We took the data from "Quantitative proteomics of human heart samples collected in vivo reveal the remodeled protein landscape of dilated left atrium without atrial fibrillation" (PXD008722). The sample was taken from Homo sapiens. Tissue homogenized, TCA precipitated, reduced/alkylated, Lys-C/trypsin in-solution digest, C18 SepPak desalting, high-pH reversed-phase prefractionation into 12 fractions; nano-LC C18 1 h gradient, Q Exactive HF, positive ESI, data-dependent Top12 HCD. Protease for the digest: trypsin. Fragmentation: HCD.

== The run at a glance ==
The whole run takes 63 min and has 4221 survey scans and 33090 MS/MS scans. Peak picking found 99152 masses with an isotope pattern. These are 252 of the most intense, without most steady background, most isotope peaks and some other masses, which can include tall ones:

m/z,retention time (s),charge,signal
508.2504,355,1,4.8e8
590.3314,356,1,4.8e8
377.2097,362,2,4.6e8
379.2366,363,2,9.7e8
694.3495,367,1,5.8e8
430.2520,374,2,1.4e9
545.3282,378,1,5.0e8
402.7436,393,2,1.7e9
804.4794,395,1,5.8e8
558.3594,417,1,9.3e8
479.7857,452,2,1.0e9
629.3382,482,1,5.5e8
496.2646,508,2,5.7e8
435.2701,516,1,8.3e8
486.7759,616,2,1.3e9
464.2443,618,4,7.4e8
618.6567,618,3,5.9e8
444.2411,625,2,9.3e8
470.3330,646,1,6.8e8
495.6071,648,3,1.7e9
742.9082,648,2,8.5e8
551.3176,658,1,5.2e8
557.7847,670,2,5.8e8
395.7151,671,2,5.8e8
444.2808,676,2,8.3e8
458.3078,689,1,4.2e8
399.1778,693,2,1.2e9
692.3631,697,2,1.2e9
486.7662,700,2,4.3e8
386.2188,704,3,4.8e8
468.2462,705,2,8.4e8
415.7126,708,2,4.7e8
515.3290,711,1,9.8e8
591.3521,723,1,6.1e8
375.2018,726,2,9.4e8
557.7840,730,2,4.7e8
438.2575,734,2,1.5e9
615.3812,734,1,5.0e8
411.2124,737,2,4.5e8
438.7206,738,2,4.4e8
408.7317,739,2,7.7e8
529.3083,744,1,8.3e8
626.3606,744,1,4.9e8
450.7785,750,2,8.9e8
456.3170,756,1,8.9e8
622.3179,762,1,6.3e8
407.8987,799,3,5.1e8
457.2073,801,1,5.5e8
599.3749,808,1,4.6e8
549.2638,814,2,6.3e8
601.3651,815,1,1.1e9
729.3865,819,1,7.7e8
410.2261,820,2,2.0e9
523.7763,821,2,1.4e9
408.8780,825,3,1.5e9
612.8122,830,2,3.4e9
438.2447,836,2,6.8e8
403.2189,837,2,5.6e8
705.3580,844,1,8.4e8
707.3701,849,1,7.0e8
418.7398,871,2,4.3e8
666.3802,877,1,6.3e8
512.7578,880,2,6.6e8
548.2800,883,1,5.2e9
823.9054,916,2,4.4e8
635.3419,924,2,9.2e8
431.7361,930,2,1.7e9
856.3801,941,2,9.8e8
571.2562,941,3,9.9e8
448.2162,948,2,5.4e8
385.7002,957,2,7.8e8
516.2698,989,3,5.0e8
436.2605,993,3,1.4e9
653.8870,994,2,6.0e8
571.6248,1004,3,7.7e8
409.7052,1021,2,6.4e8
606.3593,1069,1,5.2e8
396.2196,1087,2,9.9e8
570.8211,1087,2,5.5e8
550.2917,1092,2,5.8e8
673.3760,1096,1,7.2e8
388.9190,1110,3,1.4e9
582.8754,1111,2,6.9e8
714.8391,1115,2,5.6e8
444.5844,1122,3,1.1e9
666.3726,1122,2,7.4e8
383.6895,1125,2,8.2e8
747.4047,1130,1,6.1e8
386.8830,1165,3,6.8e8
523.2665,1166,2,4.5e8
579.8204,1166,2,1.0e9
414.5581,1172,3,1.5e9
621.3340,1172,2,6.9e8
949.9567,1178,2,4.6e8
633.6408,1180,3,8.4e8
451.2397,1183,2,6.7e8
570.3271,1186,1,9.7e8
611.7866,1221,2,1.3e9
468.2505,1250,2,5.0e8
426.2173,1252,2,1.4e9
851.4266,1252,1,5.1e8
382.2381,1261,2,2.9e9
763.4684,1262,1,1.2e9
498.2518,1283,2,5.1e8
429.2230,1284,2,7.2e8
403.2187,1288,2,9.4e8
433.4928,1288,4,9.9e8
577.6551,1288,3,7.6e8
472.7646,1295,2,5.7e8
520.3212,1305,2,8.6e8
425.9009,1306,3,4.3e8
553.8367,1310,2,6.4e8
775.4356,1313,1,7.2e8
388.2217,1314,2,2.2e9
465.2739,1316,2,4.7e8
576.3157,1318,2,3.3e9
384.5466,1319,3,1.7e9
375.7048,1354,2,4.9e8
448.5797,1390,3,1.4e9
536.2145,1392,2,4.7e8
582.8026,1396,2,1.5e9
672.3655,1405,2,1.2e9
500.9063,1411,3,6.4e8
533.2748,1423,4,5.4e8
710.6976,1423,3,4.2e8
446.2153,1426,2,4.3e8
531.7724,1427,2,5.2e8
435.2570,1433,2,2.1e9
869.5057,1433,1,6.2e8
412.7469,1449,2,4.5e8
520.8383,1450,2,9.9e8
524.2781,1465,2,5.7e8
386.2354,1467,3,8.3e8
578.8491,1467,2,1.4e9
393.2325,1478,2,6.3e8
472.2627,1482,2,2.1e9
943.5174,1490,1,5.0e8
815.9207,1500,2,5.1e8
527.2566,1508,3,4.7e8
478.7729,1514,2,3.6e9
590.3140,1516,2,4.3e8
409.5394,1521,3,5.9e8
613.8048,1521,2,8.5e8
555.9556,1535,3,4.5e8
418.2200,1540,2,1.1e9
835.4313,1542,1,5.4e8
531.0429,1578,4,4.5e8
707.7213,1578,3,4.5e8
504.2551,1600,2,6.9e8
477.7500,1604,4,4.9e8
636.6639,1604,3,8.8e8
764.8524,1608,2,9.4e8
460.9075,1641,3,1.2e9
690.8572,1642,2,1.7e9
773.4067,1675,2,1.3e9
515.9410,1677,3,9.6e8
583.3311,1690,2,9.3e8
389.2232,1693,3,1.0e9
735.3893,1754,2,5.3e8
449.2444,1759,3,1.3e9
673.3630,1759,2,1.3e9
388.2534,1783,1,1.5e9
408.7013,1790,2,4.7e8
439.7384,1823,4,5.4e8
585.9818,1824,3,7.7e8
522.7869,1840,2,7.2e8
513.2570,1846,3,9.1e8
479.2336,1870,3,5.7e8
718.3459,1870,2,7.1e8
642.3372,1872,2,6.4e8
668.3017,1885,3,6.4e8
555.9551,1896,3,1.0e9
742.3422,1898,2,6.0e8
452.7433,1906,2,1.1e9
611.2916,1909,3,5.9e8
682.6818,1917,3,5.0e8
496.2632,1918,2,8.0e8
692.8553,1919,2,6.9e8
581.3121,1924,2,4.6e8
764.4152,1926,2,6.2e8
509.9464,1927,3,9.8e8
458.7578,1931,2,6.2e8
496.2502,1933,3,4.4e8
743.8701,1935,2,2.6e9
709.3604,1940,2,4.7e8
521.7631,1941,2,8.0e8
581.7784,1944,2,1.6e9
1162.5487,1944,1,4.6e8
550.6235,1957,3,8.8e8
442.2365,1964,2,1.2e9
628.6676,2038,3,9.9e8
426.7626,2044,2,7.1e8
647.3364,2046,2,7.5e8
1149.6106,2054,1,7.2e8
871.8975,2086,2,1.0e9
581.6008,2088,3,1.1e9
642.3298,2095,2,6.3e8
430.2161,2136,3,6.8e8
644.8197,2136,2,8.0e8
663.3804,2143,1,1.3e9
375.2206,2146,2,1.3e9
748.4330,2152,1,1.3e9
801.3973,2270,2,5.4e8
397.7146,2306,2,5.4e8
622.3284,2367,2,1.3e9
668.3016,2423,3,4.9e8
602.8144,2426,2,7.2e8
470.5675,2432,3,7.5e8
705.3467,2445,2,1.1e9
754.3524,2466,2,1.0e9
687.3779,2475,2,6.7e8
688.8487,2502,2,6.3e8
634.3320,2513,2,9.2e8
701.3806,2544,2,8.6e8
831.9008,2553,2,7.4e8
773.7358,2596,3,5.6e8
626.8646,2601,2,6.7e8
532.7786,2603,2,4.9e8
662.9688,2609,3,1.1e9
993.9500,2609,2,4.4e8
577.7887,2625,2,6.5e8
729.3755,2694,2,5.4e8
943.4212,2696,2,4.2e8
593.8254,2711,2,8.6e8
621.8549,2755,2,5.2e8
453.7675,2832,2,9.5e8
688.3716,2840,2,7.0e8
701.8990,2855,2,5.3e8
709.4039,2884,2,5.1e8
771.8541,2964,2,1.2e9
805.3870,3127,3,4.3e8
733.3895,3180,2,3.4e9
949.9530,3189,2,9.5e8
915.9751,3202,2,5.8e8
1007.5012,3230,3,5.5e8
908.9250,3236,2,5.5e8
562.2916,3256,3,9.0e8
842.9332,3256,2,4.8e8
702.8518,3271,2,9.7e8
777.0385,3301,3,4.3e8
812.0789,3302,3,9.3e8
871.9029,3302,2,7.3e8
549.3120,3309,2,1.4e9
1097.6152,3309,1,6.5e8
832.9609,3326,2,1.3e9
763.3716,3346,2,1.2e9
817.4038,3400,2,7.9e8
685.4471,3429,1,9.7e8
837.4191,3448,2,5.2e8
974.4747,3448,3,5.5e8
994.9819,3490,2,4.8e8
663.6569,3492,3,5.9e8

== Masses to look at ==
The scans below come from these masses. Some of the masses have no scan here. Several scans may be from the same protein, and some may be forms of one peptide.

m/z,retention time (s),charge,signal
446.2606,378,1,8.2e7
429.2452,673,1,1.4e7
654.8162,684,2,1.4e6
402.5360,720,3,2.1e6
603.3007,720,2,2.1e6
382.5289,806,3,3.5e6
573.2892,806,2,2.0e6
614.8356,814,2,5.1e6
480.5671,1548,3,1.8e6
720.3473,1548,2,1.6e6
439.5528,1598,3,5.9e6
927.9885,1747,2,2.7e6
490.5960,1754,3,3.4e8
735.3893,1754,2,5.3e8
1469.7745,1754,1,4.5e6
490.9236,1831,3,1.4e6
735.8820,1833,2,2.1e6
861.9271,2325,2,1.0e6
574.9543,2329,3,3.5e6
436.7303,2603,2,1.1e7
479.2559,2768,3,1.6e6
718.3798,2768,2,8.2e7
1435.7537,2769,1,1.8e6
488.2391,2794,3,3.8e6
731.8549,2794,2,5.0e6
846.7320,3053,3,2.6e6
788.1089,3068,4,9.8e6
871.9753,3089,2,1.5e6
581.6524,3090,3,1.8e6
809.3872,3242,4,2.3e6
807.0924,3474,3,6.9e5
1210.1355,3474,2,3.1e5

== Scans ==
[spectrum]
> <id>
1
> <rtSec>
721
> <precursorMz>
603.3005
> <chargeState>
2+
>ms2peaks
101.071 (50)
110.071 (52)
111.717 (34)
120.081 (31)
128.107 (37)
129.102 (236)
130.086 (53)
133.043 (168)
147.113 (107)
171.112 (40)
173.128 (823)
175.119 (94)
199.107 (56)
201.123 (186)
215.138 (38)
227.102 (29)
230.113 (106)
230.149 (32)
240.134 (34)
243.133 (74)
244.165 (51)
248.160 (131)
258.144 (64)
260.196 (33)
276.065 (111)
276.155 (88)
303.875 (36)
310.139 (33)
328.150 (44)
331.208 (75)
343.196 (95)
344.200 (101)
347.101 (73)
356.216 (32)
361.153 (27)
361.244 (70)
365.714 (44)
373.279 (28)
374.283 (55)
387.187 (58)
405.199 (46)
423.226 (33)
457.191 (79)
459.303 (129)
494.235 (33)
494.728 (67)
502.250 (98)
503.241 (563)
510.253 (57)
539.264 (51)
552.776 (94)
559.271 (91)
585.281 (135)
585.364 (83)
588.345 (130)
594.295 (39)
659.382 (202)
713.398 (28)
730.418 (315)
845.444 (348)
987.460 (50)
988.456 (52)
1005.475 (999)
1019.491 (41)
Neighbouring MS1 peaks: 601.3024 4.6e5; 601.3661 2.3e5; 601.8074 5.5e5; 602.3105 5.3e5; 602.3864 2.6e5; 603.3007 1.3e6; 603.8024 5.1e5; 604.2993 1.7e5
Match: TVC[Carbamidomethyl]DAAEKGVR
ID confidence: 99%
Assigned peaks:
mz,ion
175.119,y1
331.208,y3
459.303,y4
588.345,y5
659.382,y6
730.418,y7
365.714,y7++
845.444,y8
423.226,y8++
1005.475,y9
503.241,y9++
552.776,y10++
201.123,b2
361.153,b3
713.398,y7-NH3
987.460,y9-H2O
988.456,y9-NH3
494.235,y9-H2O++
494.728,y9-NH3++
173.128,a2
594.295,precursor-H2O++
230.149,int EK-CO
240.134,int EK-H2O
258.144,int EK
276.065,int C[Carbamidomethyl]D
347.101,int C[Carbamidomethyl]DA
133.043,immonium C(cam)

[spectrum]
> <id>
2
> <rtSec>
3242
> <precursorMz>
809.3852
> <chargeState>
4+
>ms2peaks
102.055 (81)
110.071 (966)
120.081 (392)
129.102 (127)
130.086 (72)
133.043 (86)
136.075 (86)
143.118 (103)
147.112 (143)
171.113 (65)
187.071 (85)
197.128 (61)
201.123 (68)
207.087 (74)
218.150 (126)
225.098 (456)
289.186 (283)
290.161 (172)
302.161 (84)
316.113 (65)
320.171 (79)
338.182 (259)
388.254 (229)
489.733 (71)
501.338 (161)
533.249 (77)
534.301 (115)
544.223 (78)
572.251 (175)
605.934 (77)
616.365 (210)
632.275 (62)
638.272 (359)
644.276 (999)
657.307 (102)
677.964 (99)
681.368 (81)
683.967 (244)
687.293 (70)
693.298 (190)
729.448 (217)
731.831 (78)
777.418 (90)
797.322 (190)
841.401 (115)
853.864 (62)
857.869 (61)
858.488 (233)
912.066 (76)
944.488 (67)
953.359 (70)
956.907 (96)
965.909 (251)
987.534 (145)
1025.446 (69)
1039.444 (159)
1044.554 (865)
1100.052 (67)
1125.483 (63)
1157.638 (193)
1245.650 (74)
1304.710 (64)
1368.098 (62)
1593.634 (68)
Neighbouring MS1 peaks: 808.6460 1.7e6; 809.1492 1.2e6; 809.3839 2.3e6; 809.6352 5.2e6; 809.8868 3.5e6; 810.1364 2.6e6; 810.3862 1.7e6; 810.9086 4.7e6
Match: HSIPVFC[Carbamidomethyl]HSSFYHDTDFLGEELDIVAAK
ID confidence: 99%
Assigned peaks:
mz,ion
147.112,y1
218.150,y2
289.186,y3
388.254,y4
501.338,y5
616.365,y6
729.448,y7
858.488,y8
987.534,y9
1044.554,y10
1157.638,y11
1304.710,y12
225.098,b2
338.182,b3
534.301,b5
681.368,b6
841.401,b7
489.733,b8++
533.249,b9++
731.831,b12++
857.869,b14++
572.251,b14+++
605.934,b15+++
965.909,b16++
644.276,b16+++
1039.444,b17++
693.298,b17+++
912.066,b23+++
129.102,y1-H2O
130.086,y1-NH3
201.123,y2-NH3
207.087,b2-H2O
320.171,b3-H2O
956.907,b16-H2O++
143.118,int LG-CO
171.113,int LG
187.071,int GE
197.128,int PV
316.113,int GEE
102.055,immonium E
110.071,immonium H
120.081,immonium F
133.043,immonium C(cam)
136.075,immonium Y

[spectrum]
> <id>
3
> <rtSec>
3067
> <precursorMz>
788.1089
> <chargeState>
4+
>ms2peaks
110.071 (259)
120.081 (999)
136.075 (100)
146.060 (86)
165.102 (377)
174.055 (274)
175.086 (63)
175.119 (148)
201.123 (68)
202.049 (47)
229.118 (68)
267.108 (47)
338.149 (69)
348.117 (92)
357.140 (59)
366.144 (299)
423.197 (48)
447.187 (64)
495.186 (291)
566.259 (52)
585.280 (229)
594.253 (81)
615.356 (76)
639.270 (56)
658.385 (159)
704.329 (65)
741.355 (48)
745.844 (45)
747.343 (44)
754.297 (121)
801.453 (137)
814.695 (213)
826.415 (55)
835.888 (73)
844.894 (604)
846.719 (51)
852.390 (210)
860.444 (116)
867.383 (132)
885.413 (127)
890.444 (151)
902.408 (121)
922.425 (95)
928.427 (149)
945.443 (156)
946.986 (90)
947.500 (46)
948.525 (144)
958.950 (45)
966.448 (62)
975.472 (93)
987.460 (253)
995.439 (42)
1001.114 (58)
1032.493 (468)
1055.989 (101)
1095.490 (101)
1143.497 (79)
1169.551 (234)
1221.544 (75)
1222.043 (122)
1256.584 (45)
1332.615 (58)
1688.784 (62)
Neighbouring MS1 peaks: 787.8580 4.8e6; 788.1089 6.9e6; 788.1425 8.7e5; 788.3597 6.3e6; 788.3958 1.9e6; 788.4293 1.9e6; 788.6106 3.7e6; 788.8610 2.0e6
Match: none found

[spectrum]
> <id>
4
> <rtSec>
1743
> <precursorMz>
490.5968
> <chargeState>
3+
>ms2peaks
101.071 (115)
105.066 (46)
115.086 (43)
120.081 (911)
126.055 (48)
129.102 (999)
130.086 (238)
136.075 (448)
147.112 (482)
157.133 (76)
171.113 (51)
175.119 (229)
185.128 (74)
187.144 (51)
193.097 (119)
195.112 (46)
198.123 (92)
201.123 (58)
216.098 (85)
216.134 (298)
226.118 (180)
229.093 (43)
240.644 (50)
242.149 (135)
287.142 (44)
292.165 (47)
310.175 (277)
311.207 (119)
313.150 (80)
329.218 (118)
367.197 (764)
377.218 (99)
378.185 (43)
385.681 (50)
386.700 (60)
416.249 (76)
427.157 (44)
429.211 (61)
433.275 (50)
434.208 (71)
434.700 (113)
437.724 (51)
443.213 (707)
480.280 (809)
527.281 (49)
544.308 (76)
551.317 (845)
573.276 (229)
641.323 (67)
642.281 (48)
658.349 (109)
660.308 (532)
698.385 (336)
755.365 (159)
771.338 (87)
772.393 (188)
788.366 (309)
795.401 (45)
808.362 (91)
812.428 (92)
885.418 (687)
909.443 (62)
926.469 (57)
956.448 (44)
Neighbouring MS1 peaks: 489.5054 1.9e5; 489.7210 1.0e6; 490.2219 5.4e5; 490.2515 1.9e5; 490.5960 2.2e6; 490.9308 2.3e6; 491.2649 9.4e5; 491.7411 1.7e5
Match: SKLSQNNFALGYK
ID confidence: 99%
Assigned peaks:
mz,ion
147.112,y1
310.175,y2
367.197,y3
480.280,y4
240.644,y4++
551.317,y5
698.385,y6
812.428,y7
926.469,y8
216.134,b2
329.218,b3
416.249,b4
544.308,b5
658.349,b6
772.393,b7
386.700,b7++
129.102,y1-H2O
130.086,y1-NH3
292.165,y2-H2O
795.401,y7-NH3
909.443,y8-NH3
198.123,b2-H2O
311.207,b3-H2O
527.281,b5-NH3
641.323,b6-NH3
755.365,b7-NH3
378.185,b7-NH3++
157.133,int AL-CO
171.113,int LG
185.128,int AL
201.123,int LS
216.098,int SQ
229.093,int NN
242.149,int ALG
101.071,immonium Q
120.081,immonium F
136.075,immonium Y

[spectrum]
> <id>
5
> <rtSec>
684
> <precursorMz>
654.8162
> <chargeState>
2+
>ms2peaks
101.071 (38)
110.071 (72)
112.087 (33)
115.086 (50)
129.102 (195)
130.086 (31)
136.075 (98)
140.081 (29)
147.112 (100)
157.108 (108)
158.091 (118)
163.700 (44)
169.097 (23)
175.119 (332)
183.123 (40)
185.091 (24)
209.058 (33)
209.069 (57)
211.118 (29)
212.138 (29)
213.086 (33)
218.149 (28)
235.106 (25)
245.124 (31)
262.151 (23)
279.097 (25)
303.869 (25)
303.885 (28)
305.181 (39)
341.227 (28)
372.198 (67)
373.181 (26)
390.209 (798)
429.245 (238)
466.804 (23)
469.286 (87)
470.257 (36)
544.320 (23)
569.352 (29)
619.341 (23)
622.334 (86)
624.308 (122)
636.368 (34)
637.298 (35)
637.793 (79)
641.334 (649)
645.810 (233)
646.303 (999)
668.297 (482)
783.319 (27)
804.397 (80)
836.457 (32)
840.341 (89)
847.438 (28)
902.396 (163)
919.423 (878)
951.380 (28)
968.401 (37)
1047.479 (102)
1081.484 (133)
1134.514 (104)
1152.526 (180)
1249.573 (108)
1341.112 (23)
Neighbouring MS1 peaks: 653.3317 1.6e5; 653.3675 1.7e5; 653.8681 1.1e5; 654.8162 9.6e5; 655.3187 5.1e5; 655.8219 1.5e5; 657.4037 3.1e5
Match: RALQGDYDQSR
ID confidence: 99%
Assigned peaks:
mz,ion
175.119,y1
262.151,y2
390.209,y3
668.297,y5
783.319,y6
840.341,y7
968.401,y8
1081.484,y9
1152.526,y10
341.227,b3
469.286,b4
641.334,b6
804.397,b7
919.423,b8
1047.479,b9
1134.514,b10
157.108,y1-H2O
158.091,y1-NH3
245.124,y2-NH3
372.198,y3-H2O
373.181,y3-NH3
951.380,y8-NH3
211.118,b2-NH3
624.308,b6-NH3
902.396,b8-NH3
645.810,precursor-H2O++
646.303,precursor-NH3++
279.097,int DY
101.071,immonium Q
112.087,immonium R-NH3
136.075,immonium Y

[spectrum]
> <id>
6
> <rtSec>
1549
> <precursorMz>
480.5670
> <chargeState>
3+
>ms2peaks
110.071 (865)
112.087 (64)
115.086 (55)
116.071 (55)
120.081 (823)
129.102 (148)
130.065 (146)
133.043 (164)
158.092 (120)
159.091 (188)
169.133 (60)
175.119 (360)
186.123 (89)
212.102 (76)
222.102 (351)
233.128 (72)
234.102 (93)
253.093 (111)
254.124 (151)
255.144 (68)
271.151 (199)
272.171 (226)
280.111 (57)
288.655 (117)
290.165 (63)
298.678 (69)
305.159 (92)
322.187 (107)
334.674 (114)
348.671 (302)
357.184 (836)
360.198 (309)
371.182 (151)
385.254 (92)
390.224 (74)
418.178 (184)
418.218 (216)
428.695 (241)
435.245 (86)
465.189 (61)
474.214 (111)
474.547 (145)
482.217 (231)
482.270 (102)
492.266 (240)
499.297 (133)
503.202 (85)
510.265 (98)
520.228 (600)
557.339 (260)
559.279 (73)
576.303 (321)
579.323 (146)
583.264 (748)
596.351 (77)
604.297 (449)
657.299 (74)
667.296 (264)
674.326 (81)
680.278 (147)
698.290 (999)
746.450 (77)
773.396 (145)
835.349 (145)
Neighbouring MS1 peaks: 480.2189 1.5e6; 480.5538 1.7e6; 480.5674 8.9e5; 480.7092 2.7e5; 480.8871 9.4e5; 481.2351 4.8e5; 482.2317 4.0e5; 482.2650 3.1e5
Match: SKIC[Carbamidomethyl]ANVFC[Carbamidomethyl]GAGR
ID confidence: 90%
Assigned peaks:
mz,ion
175.119,y1
360.198,y4
520.228,y5
667.296,y6
674.326,b6
773.396,b7
158.092,y1-NH3
503.202,y5-NH3
657.299,b6-NH3
112.087,immonium R-NH3
120.081,immonium F
133.043,immonium C(cam)
Probably mixed in: NRFWHDTC[Carbamidomethyl]FR, charge 3, m/z 480.22; its peaks: b2 271.151, y2 322.187, b3 418.218, y3 482.217, y4 583.264, b4 604.297, y5 698.290, y6 835.349

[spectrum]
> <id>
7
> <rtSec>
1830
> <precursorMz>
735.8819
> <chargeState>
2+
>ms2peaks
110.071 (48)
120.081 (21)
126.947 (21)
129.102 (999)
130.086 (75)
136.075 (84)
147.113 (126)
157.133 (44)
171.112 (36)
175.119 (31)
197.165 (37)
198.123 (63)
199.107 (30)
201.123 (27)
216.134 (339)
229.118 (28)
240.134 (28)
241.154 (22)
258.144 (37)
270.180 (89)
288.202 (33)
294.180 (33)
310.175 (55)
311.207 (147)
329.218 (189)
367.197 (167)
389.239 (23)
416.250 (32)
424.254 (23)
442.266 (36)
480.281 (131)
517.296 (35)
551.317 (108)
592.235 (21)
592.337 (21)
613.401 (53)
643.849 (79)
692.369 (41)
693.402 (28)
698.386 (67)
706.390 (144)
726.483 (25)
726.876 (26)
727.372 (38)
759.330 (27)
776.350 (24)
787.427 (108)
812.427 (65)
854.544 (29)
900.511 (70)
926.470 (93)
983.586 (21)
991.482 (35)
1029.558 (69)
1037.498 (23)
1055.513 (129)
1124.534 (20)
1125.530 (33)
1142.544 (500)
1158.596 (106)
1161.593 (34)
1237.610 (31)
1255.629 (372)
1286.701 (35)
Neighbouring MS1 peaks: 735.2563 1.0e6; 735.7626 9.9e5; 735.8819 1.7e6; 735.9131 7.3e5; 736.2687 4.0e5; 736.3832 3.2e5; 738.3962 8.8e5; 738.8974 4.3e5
Compared with scan 4, this peptide measures about 0.98 Da heavier. Recurring here: that scan's y1, y2, y3, y4, y5, y6, y7 and y8.
Match: SKLSQ[Deamidated]NNFALGYK
ID confidence: 95%
Assigned peaks:
mz,ion
147.113,y1
310.175,y2
367.197,y3
480.281,y4
551.317,y5
698.386,y6
812.427,y7
926.470,y8
1055.513,y9
1142.544,y10
1255.629,y11
692.369,y12++
216.134,b2
329.218,b3
416.250,b4
991.482,b9
1161.593,b11
129.102,y1-H2O
130.086,y1-NH3
1124.534,y10-H2O
1237.610,y11-H2O
198.123,b2-H2O
199.107,b2-NH3
311.207,b3-H2O
726.876,precursor-H2O++
727.372,precursor-NH3++
171.112,int LG
201.123,int LS
120.081,immonium F
136.075,immonium Y

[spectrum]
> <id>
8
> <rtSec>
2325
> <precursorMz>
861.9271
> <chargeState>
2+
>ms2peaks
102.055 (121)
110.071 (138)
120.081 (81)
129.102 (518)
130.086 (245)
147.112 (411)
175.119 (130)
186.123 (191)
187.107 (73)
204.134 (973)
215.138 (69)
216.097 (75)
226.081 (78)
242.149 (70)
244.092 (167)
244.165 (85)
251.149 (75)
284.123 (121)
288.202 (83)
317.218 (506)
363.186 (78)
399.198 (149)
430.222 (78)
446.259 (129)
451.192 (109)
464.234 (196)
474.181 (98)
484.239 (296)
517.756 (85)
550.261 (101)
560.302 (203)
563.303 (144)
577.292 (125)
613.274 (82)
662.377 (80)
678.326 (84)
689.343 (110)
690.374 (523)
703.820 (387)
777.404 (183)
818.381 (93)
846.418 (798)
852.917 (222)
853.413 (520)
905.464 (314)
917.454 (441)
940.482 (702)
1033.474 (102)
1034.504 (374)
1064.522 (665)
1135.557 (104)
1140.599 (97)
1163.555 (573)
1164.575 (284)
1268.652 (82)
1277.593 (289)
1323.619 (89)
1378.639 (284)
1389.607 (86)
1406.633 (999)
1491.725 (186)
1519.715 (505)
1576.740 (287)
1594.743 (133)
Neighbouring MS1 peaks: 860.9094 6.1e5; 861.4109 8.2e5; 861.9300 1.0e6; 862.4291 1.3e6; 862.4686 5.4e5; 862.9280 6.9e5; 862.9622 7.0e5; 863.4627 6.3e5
Match: RIC[Carbamidomethyl]FLSQEENELGK
ID confidence: 99%
Assigned peaks:
mz,ion
147.112,y1
204.134,y2
317.218,y3
446.259,y4
560.302,y5
689.343,y6
818.381,y7
1033.474,y9
430.222,b3
577.292,b4
690.374,b5
777.404,b6
905.464,b7
1034.504,b8
517.756,b8++
1163.555,b9
1277.593,b10
1406.633,b11
703.820,b11++
1519.715,b12
1576.740,b13
129.102,y1-H2O
130.086,y1-NH3
186.123,y2-H2O
187.107,y2-NH3
1389.607,b11-NH3
662.377,a5
1135.557,a9
1378.639,a11
1491.725,a12
852.917,precursor-H2O++
853.413,precursor-NH3++
216.097,int SQ
226.081,int EN-H2O
244.092,int EN
474.181,int SQEE
102.055,immonium E
120.081,immonium F

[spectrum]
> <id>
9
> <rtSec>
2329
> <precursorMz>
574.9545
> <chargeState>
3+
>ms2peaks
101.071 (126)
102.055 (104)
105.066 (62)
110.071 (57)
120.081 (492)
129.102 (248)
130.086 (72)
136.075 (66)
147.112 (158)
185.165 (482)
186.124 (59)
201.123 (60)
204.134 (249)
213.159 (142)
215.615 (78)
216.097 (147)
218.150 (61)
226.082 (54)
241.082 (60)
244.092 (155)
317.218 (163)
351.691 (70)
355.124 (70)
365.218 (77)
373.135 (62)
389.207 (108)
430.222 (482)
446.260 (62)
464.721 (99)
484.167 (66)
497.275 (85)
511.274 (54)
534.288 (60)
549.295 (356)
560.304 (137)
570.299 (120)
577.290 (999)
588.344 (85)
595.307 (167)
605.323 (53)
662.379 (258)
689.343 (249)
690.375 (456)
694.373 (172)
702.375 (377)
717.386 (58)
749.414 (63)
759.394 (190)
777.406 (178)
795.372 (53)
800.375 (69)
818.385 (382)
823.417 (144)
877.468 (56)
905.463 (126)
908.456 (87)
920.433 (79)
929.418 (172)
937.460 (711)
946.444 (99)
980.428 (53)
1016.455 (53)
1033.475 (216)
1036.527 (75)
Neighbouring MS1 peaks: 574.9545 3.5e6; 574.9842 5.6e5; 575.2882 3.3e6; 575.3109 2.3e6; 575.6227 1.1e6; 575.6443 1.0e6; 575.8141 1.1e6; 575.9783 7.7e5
Same neutral mass as scan 8, in a different charge state and at about the same time. Recurring here: scan 8's y1, y2, y3, y4, y5, y6, y7 and y9.
Match: RIC[Carbamidomethyl]FLSQEENELGK
ID confidence: 99%
Assigned peaks:
mz,ion
147.112,y1
204.134,y2
317.218,y3
446.260,y4
560.304,y5
689.343,y6
818.385,y7
946.444,y8
1033.475,y9
430.222,b3
215.615,b3++
577.290,b4
690.375,b5
777.406,b6
389.207,b6++
905.463,b7
129.102,y1-H2O
130.086,y1-NH3
186.124,y2-H2O
800.375,y7-H2O
929.418,y8-NH3
464.721,y8-H2O++
1016.455,y9-NH3
759.394,b6-H2O
549.295,a4
662.379,a5
749.414,a6
877.468,a7
201.123,int LS
216.097,int SQ
226.082,int EN-H2O
244.092,int EN
355.124,int EEN-H2O
373.135,int EEN
101.071,immonium Q
102.055,immonium E
120.081,immonium F

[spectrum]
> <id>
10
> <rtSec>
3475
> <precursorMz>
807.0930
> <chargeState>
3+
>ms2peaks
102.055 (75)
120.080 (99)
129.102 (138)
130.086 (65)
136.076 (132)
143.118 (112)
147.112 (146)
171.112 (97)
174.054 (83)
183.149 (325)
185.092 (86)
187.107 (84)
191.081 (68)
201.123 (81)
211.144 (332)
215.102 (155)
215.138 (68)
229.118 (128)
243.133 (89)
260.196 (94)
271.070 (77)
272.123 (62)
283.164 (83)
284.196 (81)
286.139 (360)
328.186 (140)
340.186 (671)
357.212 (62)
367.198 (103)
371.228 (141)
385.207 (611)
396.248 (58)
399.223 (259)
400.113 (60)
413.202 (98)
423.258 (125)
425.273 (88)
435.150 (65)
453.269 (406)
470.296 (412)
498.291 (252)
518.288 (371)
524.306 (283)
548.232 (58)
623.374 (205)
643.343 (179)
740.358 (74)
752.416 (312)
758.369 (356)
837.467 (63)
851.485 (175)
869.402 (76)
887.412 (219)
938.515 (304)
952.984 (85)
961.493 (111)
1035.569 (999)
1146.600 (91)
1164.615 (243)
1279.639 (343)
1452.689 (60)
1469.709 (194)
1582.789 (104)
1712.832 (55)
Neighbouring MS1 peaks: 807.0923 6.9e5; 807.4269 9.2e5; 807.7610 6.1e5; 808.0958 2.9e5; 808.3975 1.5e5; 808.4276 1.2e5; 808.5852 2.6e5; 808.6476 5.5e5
Match: VDLGIPLELW[Trp->Kynurenin]DEPSVEVTYLK
ID confidence: 90%
Assigned peaks:
mz,ion
147.112,y1
260.196,y2
423.258,y3
524.306,y4
623.374,y5
752.416,y6
851.485,y7
938.515,y8
1035.569,y9
518.288,y9++
1164.615,y10
1279.639,y11
1469.709,y12
1582.789,y13
961.493,y16++
215.102,b2
328.186,b3
385.207,b4
498.291,b5
837.467,b8
129.102,y1-H2O
130.086,y1-NH3
1146.600,y10-H2O
1452.689,y12-NH3
952.984,y16-NH3++
367.198,b4-H2O
187.107,a2
357.212,a4
470.296,a5
143.118,int LG-CO
171.112,int LG
183.149,int IP-CO
185.092,int PS
201.123,int VT
211.144,int IP
215.138,int LE-CO
229.118,int DL
243.133,int LE
284.196,int LGI
286.139,int DLG
340.186,int PLE
399.223,int DLGI
413.202,int EPSV
435.150,int W[Trp->Kynurenin]DE
453.269,int IPLE
548.232,int ELW[Trp->Kynurenin]D
643.343,int PLELW[Trp->Kynurenin]
758.369,int PLELW[Trp->Kynurenin]D
102.055,immonium E
136.076,immonium Y

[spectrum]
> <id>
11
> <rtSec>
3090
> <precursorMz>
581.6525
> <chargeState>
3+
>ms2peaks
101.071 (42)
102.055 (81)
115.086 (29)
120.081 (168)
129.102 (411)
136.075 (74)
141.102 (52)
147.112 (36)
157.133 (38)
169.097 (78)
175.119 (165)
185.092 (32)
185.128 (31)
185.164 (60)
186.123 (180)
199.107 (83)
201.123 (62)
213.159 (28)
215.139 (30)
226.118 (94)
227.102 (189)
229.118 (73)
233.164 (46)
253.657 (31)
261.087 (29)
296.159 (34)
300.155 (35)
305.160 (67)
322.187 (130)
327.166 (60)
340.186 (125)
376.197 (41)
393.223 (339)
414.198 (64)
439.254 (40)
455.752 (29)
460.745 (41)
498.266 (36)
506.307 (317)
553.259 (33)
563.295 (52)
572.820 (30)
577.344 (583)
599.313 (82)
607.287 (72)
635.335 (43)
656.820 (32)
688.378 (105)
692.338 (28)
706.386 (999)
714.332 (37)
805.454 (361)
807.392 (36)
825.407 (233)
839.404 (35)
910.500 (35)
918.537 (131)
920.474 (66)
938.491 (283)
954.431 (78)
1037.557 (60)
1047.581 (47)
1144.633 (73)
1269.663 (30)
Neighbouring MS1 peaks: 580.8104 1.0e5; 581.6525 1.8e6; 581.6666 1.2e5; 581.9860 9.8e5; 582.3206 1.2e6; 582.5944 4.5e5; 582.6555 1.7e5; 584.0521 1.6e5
Match: GKSPQTPELVEALAFR
ID confidence: 99%
Assigned peaks:
mz,ion
175.119,y1
322.187,y2
393.223,y3
506.307,y4
253.657,y4++
577.344,y5
706.386,y6
805.454,y7
918.537,y8
1047.581,y9
1144.633,y10
572.820,y10++
186.123,b2
498.266,b5
599.313,b6
825.407,b8
938.491,b9
1037.557,b10
305.160,y2-NH3
376.197,y3-NH3
688.378,y6-H2O
169.097,b2-NH3
807.392,b8-H2O
920.474,b9-H2O
460.745,b9-H2O++
910.500,a9
157.133,int AL-CO
185.092,int SP
185.128,int AL
185.164,int LV-CO
199.107,int TP
201.123,int VE-CO
213.159,int LV
226.118,int PQ
227.102,int PE
229.118,int VE
300.155,int VEA
327.166,int PQT
340.186,int PEL
414.198,int SPQT
439.254,int PELV
553.259,int PQTPE
101.071,immonium Q
102.055,immonium E
120.081,immonium F

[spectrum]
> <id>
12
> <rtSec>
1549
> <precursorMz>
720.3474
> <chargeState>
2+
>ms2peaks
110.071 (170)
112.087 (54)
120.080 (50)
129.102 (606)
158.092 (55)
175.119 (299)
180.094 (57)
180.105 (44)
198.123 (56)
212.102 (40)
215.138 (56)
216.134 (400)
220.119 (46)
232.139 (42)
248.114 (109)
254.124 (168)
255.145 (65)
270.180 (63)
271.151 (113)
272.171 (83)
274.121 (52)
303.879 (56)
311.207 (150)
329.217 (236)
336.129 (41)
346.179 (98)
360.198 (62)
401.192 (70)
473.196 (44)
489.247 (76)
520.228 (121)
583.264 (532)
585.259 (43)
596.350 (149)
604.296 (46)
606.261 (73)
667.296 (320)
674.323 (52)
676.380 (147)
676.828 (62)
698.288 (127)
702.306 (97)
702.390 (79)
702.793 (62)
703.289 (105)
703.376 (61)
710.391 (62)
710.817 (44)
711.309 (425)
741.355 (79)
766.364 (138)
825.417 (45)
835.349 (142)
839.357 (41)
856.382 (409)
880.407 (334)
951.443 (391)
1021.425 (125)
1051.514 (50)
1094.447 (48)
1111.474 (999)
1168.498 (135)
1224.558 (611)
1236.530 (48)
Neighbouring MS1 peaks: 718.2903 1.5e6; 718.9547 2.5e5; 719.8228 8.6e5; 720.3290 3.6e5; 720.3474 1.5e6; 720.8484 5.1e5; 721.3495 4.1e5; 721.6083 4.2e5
The same neutral mass as scan 6, at another charge and at about the same time. The peaks in common include scan 6's b6, y1, y4, y5 and y6.
Match: SKIC[Carbamidomethyl]ANVFC[Carbamidomethyl]GAGR
ID confidence: 99%
Assigned peaks:
mz,ion
175.119,y1
232.139,y2
360.198,y4
520.228,y5
667.296,y6
766.364,y7
880.407,y8
951.443,y9
1111.474,y10
1224.558,y11
676.828,y12++
216.134,b2
329.217,b3
489.247,b4
674.323,b6
158.092,y1-NH3
1094.447,y10-NH3
198.123,b2-H2O
311.207,b3-H2O
274.121,int IC[Carbamidomethyl]
112.087,immonium R-NH3
120.080,immonium F
Probably mixed in: NRFWHDTC[Carbamidomethyl]FR, charge 2, m/z 719.83; its peaks: b2 271.151, y4 583.264, b4 604.296, y5 698.288, b5 741.355, y6 835.349, b6 856.382, y7 1021.425, y8 1168.498

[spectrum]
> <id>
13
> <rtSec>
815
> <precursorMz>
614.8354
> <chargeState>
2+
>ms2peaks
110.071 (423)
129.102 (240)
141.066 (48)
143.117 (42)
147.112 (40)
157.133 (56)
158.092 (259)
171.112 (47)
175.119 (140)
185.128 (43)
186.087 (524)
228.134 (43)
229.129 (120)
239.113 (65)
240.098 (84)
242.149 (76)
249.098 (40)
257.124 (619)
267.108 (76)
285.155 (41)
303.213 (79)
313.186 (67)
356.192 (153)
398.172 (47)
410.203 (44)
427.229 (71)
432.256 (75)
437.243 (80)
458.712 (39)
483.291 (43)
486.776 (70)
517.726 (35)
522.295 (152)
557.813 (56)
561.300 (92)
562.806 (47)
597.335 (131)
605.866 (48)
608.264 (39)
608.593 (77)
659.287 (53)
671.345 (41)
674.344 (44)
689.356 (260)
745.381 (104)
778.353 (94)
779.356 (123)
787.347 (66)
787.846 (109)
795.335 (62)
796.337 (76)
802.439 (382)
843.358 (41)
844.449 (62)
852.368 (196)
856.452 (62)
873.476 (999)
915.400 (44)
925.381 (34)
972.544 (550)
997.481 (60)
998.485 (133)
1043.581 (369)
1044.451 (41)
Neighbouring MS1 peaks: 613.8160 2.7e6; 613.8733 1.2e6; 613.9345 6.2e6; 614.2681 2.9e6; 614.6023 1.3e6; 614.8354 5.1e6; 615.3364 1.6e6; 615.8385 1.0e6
Match: NAAVALQEERK
ID confidence: 99%
Assigned peaks:
mz,ion
147.112,y1
303.213,y2
432.256,y3
561.300,y4
689.356,y5
802.439,y6
873.476,y7
437.243,y7++
972.544,y8
486.776,y8++
1043.581,y9
522.295,y9++
557.813,y10++
186.087,b2
257.124,b3
356.192,b4
427.229,b5
129.102,y1-H2O
671.345,y5-H2O
856.452,y7-NH3
239.113,b3-H2O
240.098,b3-NH3
410.203,b5-NH3
158.092,a2
229.129,a3
143.117,int AV-CO
157.133,int AL-CO
171.112,int AV
185.128,int AL
242.149,int LQ
313.186,int ALQ

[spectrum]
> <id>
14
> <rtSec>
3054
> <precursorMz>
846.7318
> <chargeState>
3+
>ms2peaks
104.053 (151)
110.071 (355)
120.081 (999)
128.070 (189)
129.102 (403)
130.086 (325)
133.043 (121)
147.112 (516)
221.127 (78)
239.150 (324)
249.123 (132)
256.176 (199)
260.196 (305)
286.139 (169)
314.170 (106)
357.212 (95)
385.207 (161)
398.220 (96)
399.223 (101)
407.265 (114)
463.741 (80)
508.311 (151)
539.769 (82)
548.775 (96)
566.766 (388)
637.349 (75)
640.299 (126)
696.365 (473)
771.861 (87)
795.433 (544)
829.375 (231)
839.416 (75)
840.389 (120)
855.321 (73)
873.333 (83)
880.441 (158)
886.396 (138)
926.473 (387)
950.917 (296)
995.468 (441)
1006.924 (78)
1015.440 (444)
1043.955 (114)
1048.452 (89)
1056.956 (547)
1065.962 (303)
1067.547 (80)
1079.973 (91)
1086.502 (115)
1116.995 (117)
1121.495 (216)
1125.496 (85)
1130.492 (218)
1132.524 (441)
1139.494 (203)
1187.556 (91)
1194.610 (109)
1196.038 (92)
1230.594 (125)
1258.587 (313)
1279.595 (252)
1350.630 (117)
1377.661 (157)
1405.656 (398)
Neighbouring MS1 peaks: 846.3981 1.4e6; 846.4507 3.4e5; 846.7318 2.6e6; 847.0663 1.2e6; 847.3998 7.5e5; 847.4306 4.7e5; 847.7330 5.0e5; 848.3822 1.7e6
Match: no peptide assigned

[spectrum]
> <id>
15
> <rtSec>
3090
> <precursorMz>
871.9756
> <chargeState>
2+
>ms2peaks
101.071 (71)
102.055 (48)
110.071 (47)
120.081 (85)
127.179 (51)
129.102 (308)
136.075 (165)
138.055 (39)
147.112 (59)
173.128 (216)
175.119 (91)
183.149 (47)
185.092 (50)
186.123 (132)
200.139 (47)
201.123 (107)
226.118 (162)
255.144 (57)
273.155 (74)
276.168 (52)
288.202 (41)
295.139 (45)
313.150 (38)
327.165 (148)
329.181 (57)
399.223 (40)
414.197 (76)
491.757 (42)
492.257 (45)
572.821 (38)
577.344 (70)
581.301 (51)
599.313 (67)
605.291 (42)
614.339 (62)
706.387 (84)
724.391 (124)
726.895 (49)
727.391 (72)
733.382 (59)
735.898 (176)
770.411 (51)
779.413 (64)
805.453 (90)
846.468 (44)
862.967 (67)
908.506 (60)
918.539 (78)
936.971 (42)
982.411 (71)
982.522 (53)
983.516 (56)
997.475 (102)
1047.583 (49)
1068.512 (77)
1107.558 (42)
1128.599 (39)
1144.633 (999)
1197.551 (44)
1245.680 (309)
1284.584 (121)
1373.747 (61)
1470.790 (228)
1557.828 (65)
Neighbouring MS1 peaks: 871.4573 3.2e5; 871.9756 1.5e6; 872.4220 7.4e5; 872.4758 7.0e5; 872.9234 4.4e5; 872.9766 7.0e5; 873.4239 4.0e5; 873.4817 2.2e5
The same neutral mass as scan 11, at another charge and at about the same time. Shared peaks include scan 11's y1, y5, y6, y7, y8, y9, y10 and y10++.
Match: GKSPQTPELVEALAFR
ID confidence: 99%
Assigned peaks:
mz,ion
175.119,y1
577.344,y5
706.387,y6
805.453,y7
918.539,y8
1047.583,y9
1144.633,y10
572.821,y10++
1245.680,y11
1373.747,y12
1470.790,y13
735.898,y13++
1557.828,y14
779.413,y14++
186.123,b2
273.155,b3
599.313,b6
614.339,y11-H2O++
726.895,y13-H2O++
727.391,y13-NH3++
770.411,y14-H2O++
255.144,b3-H2O
581.301,b6-H2O
862.967,precursor-H2O++
185.092,int SP
226.118,int PQ
295.139,int SPQ-H2O
313.150,int SPQ
327.165,int PQT
414.197,int SPQT
101.071,immonium Q
102.055,immonium E
120.081,immonium F

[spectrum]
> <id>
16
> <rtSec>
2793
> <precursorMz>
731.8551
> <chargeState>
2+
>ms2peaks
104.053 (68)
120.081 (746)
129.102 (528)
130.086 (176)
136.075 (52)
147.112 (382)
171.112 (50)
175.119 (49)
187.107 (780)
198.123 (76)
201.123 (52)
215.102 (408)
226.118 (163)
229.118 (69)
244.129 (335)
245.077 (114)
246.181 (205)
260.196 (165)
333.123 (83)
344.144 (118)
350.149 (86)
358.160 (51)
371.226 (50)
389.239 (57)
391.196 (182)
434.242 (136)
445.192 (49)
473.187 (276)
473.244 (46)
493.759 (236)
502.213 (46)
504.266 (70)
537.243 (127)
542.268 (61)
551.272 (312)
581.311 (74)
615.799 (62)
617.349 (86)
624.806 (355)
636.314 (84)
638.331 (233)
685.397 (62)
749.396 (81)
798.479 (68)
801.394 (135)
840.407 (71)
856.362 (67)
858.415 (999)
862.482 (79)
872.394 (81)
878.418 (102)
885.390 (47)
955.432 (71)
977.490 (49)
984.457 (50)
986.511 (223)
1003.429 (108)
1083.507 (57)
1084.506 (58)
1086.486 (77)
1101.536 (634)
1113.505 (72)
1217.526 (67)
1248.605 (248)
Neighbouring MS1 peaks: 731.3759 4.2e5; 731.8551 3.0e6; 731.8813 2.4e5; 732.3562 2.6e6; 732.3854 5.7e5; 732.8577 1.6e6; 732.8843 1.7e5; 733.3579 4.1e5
Match: DVFN[Deamidated]KGYGFGMVK
ID confidence: 99%
Assigned peaks:
mz,ion
147.112,y1
246.181,y2
434.242,y4
581.311,y5
638.331,y6
801.394,y7
858.415,y8
986.511,y9
493.759,y9++
1101.536,y10
551.272,y10++
1248.605,y11
624.806,y11++
215.102,b2
1086.486,b10
1217.526,b11
129.102,y1-H2O
130.086,y1-NH3
1084.506,y10-NH3
187.107,a2
244.129,int N[Deamidated]K
391.196,int FN[Deamidated]K
104.053,immonium M
120.081,immonium F
136.075,immonium Y

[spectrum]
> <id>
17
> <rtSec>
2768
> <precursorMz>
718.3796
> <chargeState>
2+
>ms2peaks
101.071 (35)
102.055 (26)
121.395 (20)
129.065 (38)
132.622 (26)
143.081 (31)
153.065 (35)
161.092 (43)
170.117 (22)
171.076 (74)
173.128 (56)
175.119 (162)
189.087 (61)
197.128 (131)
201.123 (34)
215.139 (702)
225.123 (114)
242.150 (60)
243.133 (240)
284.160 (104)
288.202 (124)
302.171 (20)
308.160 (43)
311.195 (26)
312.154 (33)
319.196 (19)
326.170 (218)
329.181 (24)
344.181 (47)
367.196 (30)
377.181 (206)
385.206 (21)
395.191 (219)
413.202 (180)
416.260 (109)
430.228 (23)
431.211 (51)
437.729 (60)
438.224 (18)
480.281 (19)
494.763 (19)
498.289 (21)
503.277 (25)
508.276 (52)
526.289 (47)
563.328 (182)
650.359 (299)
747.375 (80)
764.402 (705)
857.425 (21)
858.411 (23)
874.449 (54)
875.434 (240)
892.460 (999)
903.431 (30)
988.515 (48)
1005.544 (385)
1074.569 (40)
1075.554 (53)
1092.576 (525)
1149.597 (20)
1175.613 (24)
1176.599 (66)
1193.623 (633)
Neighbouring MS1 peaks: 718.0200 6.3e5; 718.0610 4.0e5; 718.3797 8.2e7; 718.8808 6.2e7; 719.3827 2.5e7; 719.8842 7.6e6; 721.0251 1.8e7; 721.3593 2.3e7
Match: EITSLQNSFQLR
ID confidence: 99%
Assigned peaks:
mz,ion
175.119,y1
288.202,y2
416.260,y3
563.328,y4
650.359,y5
764.402,y6
892.460,y7
1005.544,y8
503.277,y8++
1092.576,y9
1193.623,y10
243.133,b2
344.181,b3
431.211,b4
747.375,y6-NH3
874.449,y7-H2O
875.434,y7-NH3
437.729,y7-H2O++
438.224,y7-NH3++
988.515,y8-NH3
494.763,y8-NH3++
1074.569,y9-H2O
1075.554,y9-NH3
1175.613,y10-H2O
1176.599,y10-NH3
225.123,b2-H2O
326.170,b3-H2O
413.202,b4-H2O
526.289,b5-H2O
102.055,a1
215.139,a2
161.092,int TS-CO
171.076,int TS-H2O
173.128,int SL-CO
189.087,int TS
201.123,int SL
242.150,int LQ
284.160,int ITS-H2O
302.171,int ITS
329.181,int SLQ
430.228,int TSLQ
101.071,immonium Q

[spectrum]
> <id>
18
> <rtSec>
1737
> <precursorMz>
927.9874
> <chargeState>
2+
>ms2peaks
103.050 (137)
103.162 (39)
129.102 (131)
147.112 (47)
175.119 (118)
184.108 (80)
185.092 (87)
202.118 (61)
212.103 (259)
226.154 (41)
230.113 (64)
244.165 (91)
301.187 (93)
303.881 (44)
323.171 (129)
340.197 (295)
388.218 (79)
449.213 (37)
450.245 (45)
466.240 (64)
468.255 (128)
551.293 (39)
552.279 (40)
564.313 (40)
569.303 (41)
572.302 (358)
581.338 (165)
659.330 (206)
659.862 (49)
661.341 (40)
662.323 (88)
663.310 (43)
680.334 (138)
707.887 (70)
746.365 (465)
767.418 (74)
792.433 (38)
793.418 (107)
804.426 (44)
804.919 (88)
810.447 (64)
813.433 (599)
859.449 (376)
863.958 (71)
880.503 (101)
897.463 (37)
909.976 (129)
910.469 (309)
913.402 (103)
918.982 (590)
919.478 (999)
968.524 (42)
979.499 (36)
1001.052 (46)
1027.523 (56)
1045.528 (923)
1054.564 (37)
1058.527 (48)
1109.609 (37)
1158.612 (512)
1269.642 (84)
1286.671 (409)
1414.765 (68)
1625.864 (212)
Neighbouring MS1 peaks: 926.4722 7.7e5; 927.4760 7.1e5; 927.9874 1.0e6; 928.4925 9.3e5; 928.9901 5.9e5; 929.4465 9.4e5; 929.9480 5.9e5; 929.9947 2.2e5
Match: QTPNKQIWLSSPSSGPK
ID confidence: 99%
Assigned peaks:
mz,ion
147.112,y1
244.165,y2
301.187,y3
388.218,y4
572.302,y6
659.330,y7
746.365,y8
859.449,y9
1045.528,y10
1158.612,y11
1286.671,y12
1414.765,y13
707.887,y13++
1625.864,y15
813.433,y15++
863.958,y16++
230.113,b2
569.303,b5
810.447,b7
1109.609,b9
129.102,y1-H2O
226.154,y2-H2O
1027.523,y10-H2O
1269.642,y12-NH3
804.426,y15-H2O++
804.919,y15-NH3++
212.103,b2-H2O
551.293,b5-H2O
552.279,b5-NH3
680.334,b6-NH3
792.433,b7-H2O
793.418,b7-NH3
979.499,b8-NH3
202.118,a2
918.982,precursor-H2O++
919.478,precursor-NH3++
185.092,int SP
340.197,int PNK
468.255,int PNKQ
581.338,int PNKQI
767.418,int PNKQIW

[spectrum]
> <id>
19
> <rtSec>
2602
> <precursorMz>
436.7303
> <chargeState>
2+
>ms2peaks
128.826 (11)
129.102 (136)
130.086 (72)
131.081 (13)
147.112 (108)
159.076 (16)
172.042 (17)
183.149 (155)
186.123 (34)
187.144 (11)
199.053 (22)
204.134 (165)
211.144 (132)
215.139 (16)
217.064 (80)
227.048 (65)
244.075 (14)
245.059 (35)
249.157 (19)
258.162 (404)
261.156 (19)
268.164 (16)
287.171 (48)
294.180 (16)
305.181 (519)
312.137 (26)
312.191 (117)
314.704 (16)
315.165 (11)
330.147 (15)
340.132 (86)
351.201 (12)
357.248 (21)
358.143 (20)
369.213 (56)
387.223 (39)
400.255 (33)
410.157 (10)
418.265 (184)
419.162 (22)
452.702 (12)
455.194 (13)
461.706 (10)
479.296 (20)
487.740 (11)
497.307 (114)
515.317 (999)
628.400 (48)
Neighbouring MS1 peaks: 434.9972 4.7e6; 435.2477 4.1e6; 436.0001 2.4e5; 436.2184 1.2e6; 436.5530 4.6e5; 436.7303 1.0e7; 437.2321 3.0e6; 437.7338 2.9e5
Match: C[Pyro-carbamidomethyl]TLPLTGK
ID confidence: 75%
Also possible: another sequence or form (25%)
Assigned peaks:
mz,ion
147.112,y1
204.134,y2
305.181,y3
418.265,y4
515.317,y5
258.162,y5++
628.400,y6
314.704,y6++
245.059,b2
358.143,b3
455.194,b4
129.102,y1-H2O
130.086,y1-NH3
186.123,y2-H2O
287.171,y3-H2O
400.255,y4-H2O
497.307,y5-H2O
249.157,y5-H2O++
227.048,b2-H2O
340.132,b3-H2O
217.064,a2
330.147,a3
131.081,int TG-CO
159.076,int TG
183.149,int LP-CO
187.144,int TL-CO
211.144,int LP
215.139,int TL
294.180,int TLP-H2O
312.191,int TLP
369.213,int PLTG

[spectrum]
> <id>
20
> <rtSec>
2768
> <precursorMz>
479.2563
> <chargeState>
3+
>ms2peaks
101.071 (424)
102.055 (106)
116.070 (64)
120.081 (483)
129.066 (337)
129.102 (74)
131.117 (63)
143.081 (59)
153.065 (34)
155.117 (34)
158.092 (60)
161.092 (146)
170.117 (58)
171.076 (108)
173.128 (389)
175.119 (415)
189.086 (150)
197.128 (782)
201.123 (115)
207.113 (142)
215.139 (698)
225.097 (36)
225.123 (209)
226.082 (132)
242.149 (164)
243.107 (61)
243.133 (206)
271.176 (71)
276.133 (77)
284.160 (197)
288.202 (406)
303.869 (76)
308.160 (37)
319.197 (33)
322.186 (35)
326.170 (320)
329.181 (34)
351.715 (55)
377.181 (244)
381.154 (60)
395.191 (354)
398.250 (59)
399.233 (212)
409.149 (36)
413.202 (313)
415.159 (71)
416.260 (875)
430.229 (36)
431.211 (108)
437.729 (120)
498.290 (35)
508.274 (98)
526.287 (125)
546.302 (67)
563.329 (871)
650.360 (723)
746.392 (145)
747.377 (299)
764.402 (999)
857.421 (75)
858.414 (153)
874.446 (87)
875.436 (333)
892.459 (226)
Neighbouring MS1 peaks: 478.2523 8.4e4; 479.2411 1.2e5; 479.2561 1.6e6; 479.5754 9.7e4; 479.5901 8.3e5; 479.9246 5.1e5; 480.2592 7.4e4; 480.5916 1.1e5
The same neutral mass as scan 17, in a different charge state and at about the same time. Recurring here: that scan's b4, y1, y2, y3, y4, y5, y6 and y7.
Match: EITSLQNSFQLR
ID confidence: 99%
Assigned peaks:
mz,ion
175.119,y1
288.202,y2
416.260,y3
563.329,y4
650.360,y5
764.402,y6
892.459,y7
243.133,b2
431.211,b4
158.092,y1-NH3
271.176,y2-NH3
398.250,y3-H2O
399.233,y3-NH3
546.302,y4-NH3
746.392,y6-H2O
747.377,y6-NH3
874.446,y7-H2O
875.436,y7-NH3
437.729,y7-H2O++
225.123,b2-H2O
326.170,b3-H2O
413.202,b4-H2O
526.287,b5-H2O
102.055,a1
215.139,a2
161.092,int TS-CO
171.076,int TS-H2O
173.128,int SL-CO
189.086,int TS
201.123,int SL
242.149,int LQ
243.107,int QN
276.133,int FQ
329.181,int SLQ
430.229,int TSLQ
101.071,immonium Q
120.081,immonium F

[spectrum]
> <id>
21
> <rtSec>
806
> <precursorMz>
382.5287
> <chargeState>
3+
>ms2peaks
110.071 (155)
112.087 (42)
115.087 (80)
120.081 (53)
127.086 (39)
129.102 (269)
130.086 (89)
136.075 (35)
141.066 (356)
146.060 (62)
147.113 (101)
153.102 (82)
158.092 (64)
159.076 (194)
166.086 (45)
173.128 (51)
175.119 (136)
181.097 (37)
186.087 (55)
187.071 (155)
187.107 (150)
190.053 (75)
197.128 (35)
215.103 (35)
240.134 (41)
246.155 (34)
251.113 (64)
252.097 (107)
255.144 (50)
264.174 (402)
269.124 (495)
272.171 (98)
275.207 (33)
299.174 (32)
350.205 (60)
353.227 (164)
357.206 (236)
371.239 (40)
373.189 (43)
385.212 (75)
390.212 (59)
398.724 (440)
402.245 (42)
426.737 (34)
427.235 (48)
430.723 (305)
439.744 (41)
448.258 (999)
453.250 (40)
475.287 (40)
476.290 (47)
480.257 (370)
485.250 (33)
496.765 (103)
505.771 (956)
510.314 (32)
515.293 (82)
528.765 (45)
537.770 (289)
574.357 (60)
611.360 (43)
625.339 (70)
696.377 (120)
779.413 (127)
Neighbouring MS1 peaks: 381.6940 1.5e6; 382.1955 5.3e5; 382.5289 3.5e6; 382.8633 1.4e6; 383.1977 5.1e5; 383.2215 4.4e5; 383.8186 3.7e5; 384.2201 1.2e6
Match: ADVM[Oxidation]ADRVPR
ID confidence: 99%
Assigned peaks:
mz,ion
175.119,y1
272.171,y2
371.239,y3
264.174,y4++
357.206,y6++
430.723,y7++
480.257,y8++
537.770,y9++
187.071,b2
158.092,y1-NH3
255.144,y2-NH3
353.227,y3-H2O
510.314,y4-NH3
625.339,y5-NH3
696.377,y6-NH3
398.724,y7-CH4SO++
448.258,y8-CH4SO++
505.771,y9-CH4SO++
528.765,y9-H2O++
159.076,a2
112.087,immonium R-NH3

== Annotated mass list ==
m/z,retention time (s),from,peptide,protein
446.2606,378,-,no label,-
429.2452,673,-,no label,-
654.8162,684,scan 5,RALQGDYDQSR,MAD1L1
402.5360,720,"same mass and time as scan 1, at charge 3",TVC[Carbamidomethyl]DAAEKGVR,PLIN3
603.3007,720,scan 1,TVC[Carbamidomethyl]DAAEKGVR,PLIN3
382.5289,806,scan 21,ADVM[Oxidation]ADRVPR,SIRT3
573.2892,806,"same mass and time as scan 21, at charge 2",ADVM[Oxidation]ADRVPR,SIRT3
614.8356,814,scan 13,NAAVALQEERK,ACAD8
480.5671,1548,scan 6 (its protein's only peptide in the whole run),SKIC[Carbamidomethyl]ANVFC[Carbamidomethyl]GAGR,FSTL1 (rests on one peptide)
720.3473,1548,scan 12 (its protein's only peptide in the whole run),SKIC[Carbamidomethyl]ANVFC[Carbamidomethyl]GAGR,FSTL1 (rests on one peptide)
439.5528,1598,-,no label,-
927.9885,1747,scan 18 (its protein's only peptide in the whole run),QTPNKQIWLSSPSSGPK,FXN (rests on one peptide)
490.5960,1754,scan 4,SKLSQNNFALGYK,VDAC3
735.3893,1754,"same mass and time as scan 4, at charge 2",SKLSQNNFALGYK,VDAC3
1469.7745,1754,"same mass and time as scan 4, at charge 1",SKLSQNNFALGYK,VDAC3
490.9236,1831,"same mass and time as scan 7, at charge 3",SKLSQ[Deamidated]NNFALGYK,VDAC3
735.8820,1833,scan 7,SKLSQ[Deamidated]NNFALGYK,VDAC3
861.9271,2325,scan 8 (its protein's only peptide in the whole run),RIC[Carbamidomethyl]FLSQEENELGK,ICA1 (rests on one peptide)
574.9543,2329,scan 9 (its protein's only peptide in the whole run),RIC[Carbamidomethyl]FLSQEENELGK,ICA1 (rests on one peptide)
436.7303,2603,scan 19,C[Pyro-carbamidomethyl]TLPLTGK (uncertain),"OXCT1, if the peptide is right"
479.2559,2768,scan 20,EITSLQNSFQLR,SLMAP
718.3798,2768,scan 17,EITSLQNSFQLR,SLMAP
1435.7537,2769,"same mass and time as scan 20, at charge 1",EITSLQNSFQLR,SLMAP
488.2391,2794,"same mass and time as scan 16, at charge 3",DVFN[Deamidated]KGYGFGMVK,VDAC3
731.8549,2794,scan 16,DVFN[Deamidated]KGYGFGMVK,VDAC3
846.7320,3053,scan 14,no label,-
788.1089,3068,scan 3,no label,-
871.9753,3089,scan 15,GKSPQTPELVEALAFR,FAM120A
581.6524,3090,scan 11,GKSPQTPELVEALAFR,FAM120A
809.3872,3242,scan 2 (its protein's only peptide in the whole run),HSIPVFC[Carbamidomethyl]HSSFYHDTDFLGEELDIVAAK,F11 (rests on one peptide)
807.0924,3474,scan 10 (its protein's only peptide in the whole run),VDLGIPLELW[Trp->Kynurenin]DEPSVEVTYLK,CNPY4 (rests on one peptide)
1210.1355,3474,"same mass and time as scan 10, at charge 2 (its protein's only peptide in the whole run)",VDLGIPLELW[Trp->Kynurenin]DEPSVEVTYLK,CNPY4 (rests on one peptide)

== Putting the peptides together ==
- Scans 4, 7 and 16: 2 peptides of Non-selective voltage-gated ion channel VDAC3 (VDAC3, Q9Y277). These scans cover residues 16-28 and 162-174 of its 283 residues.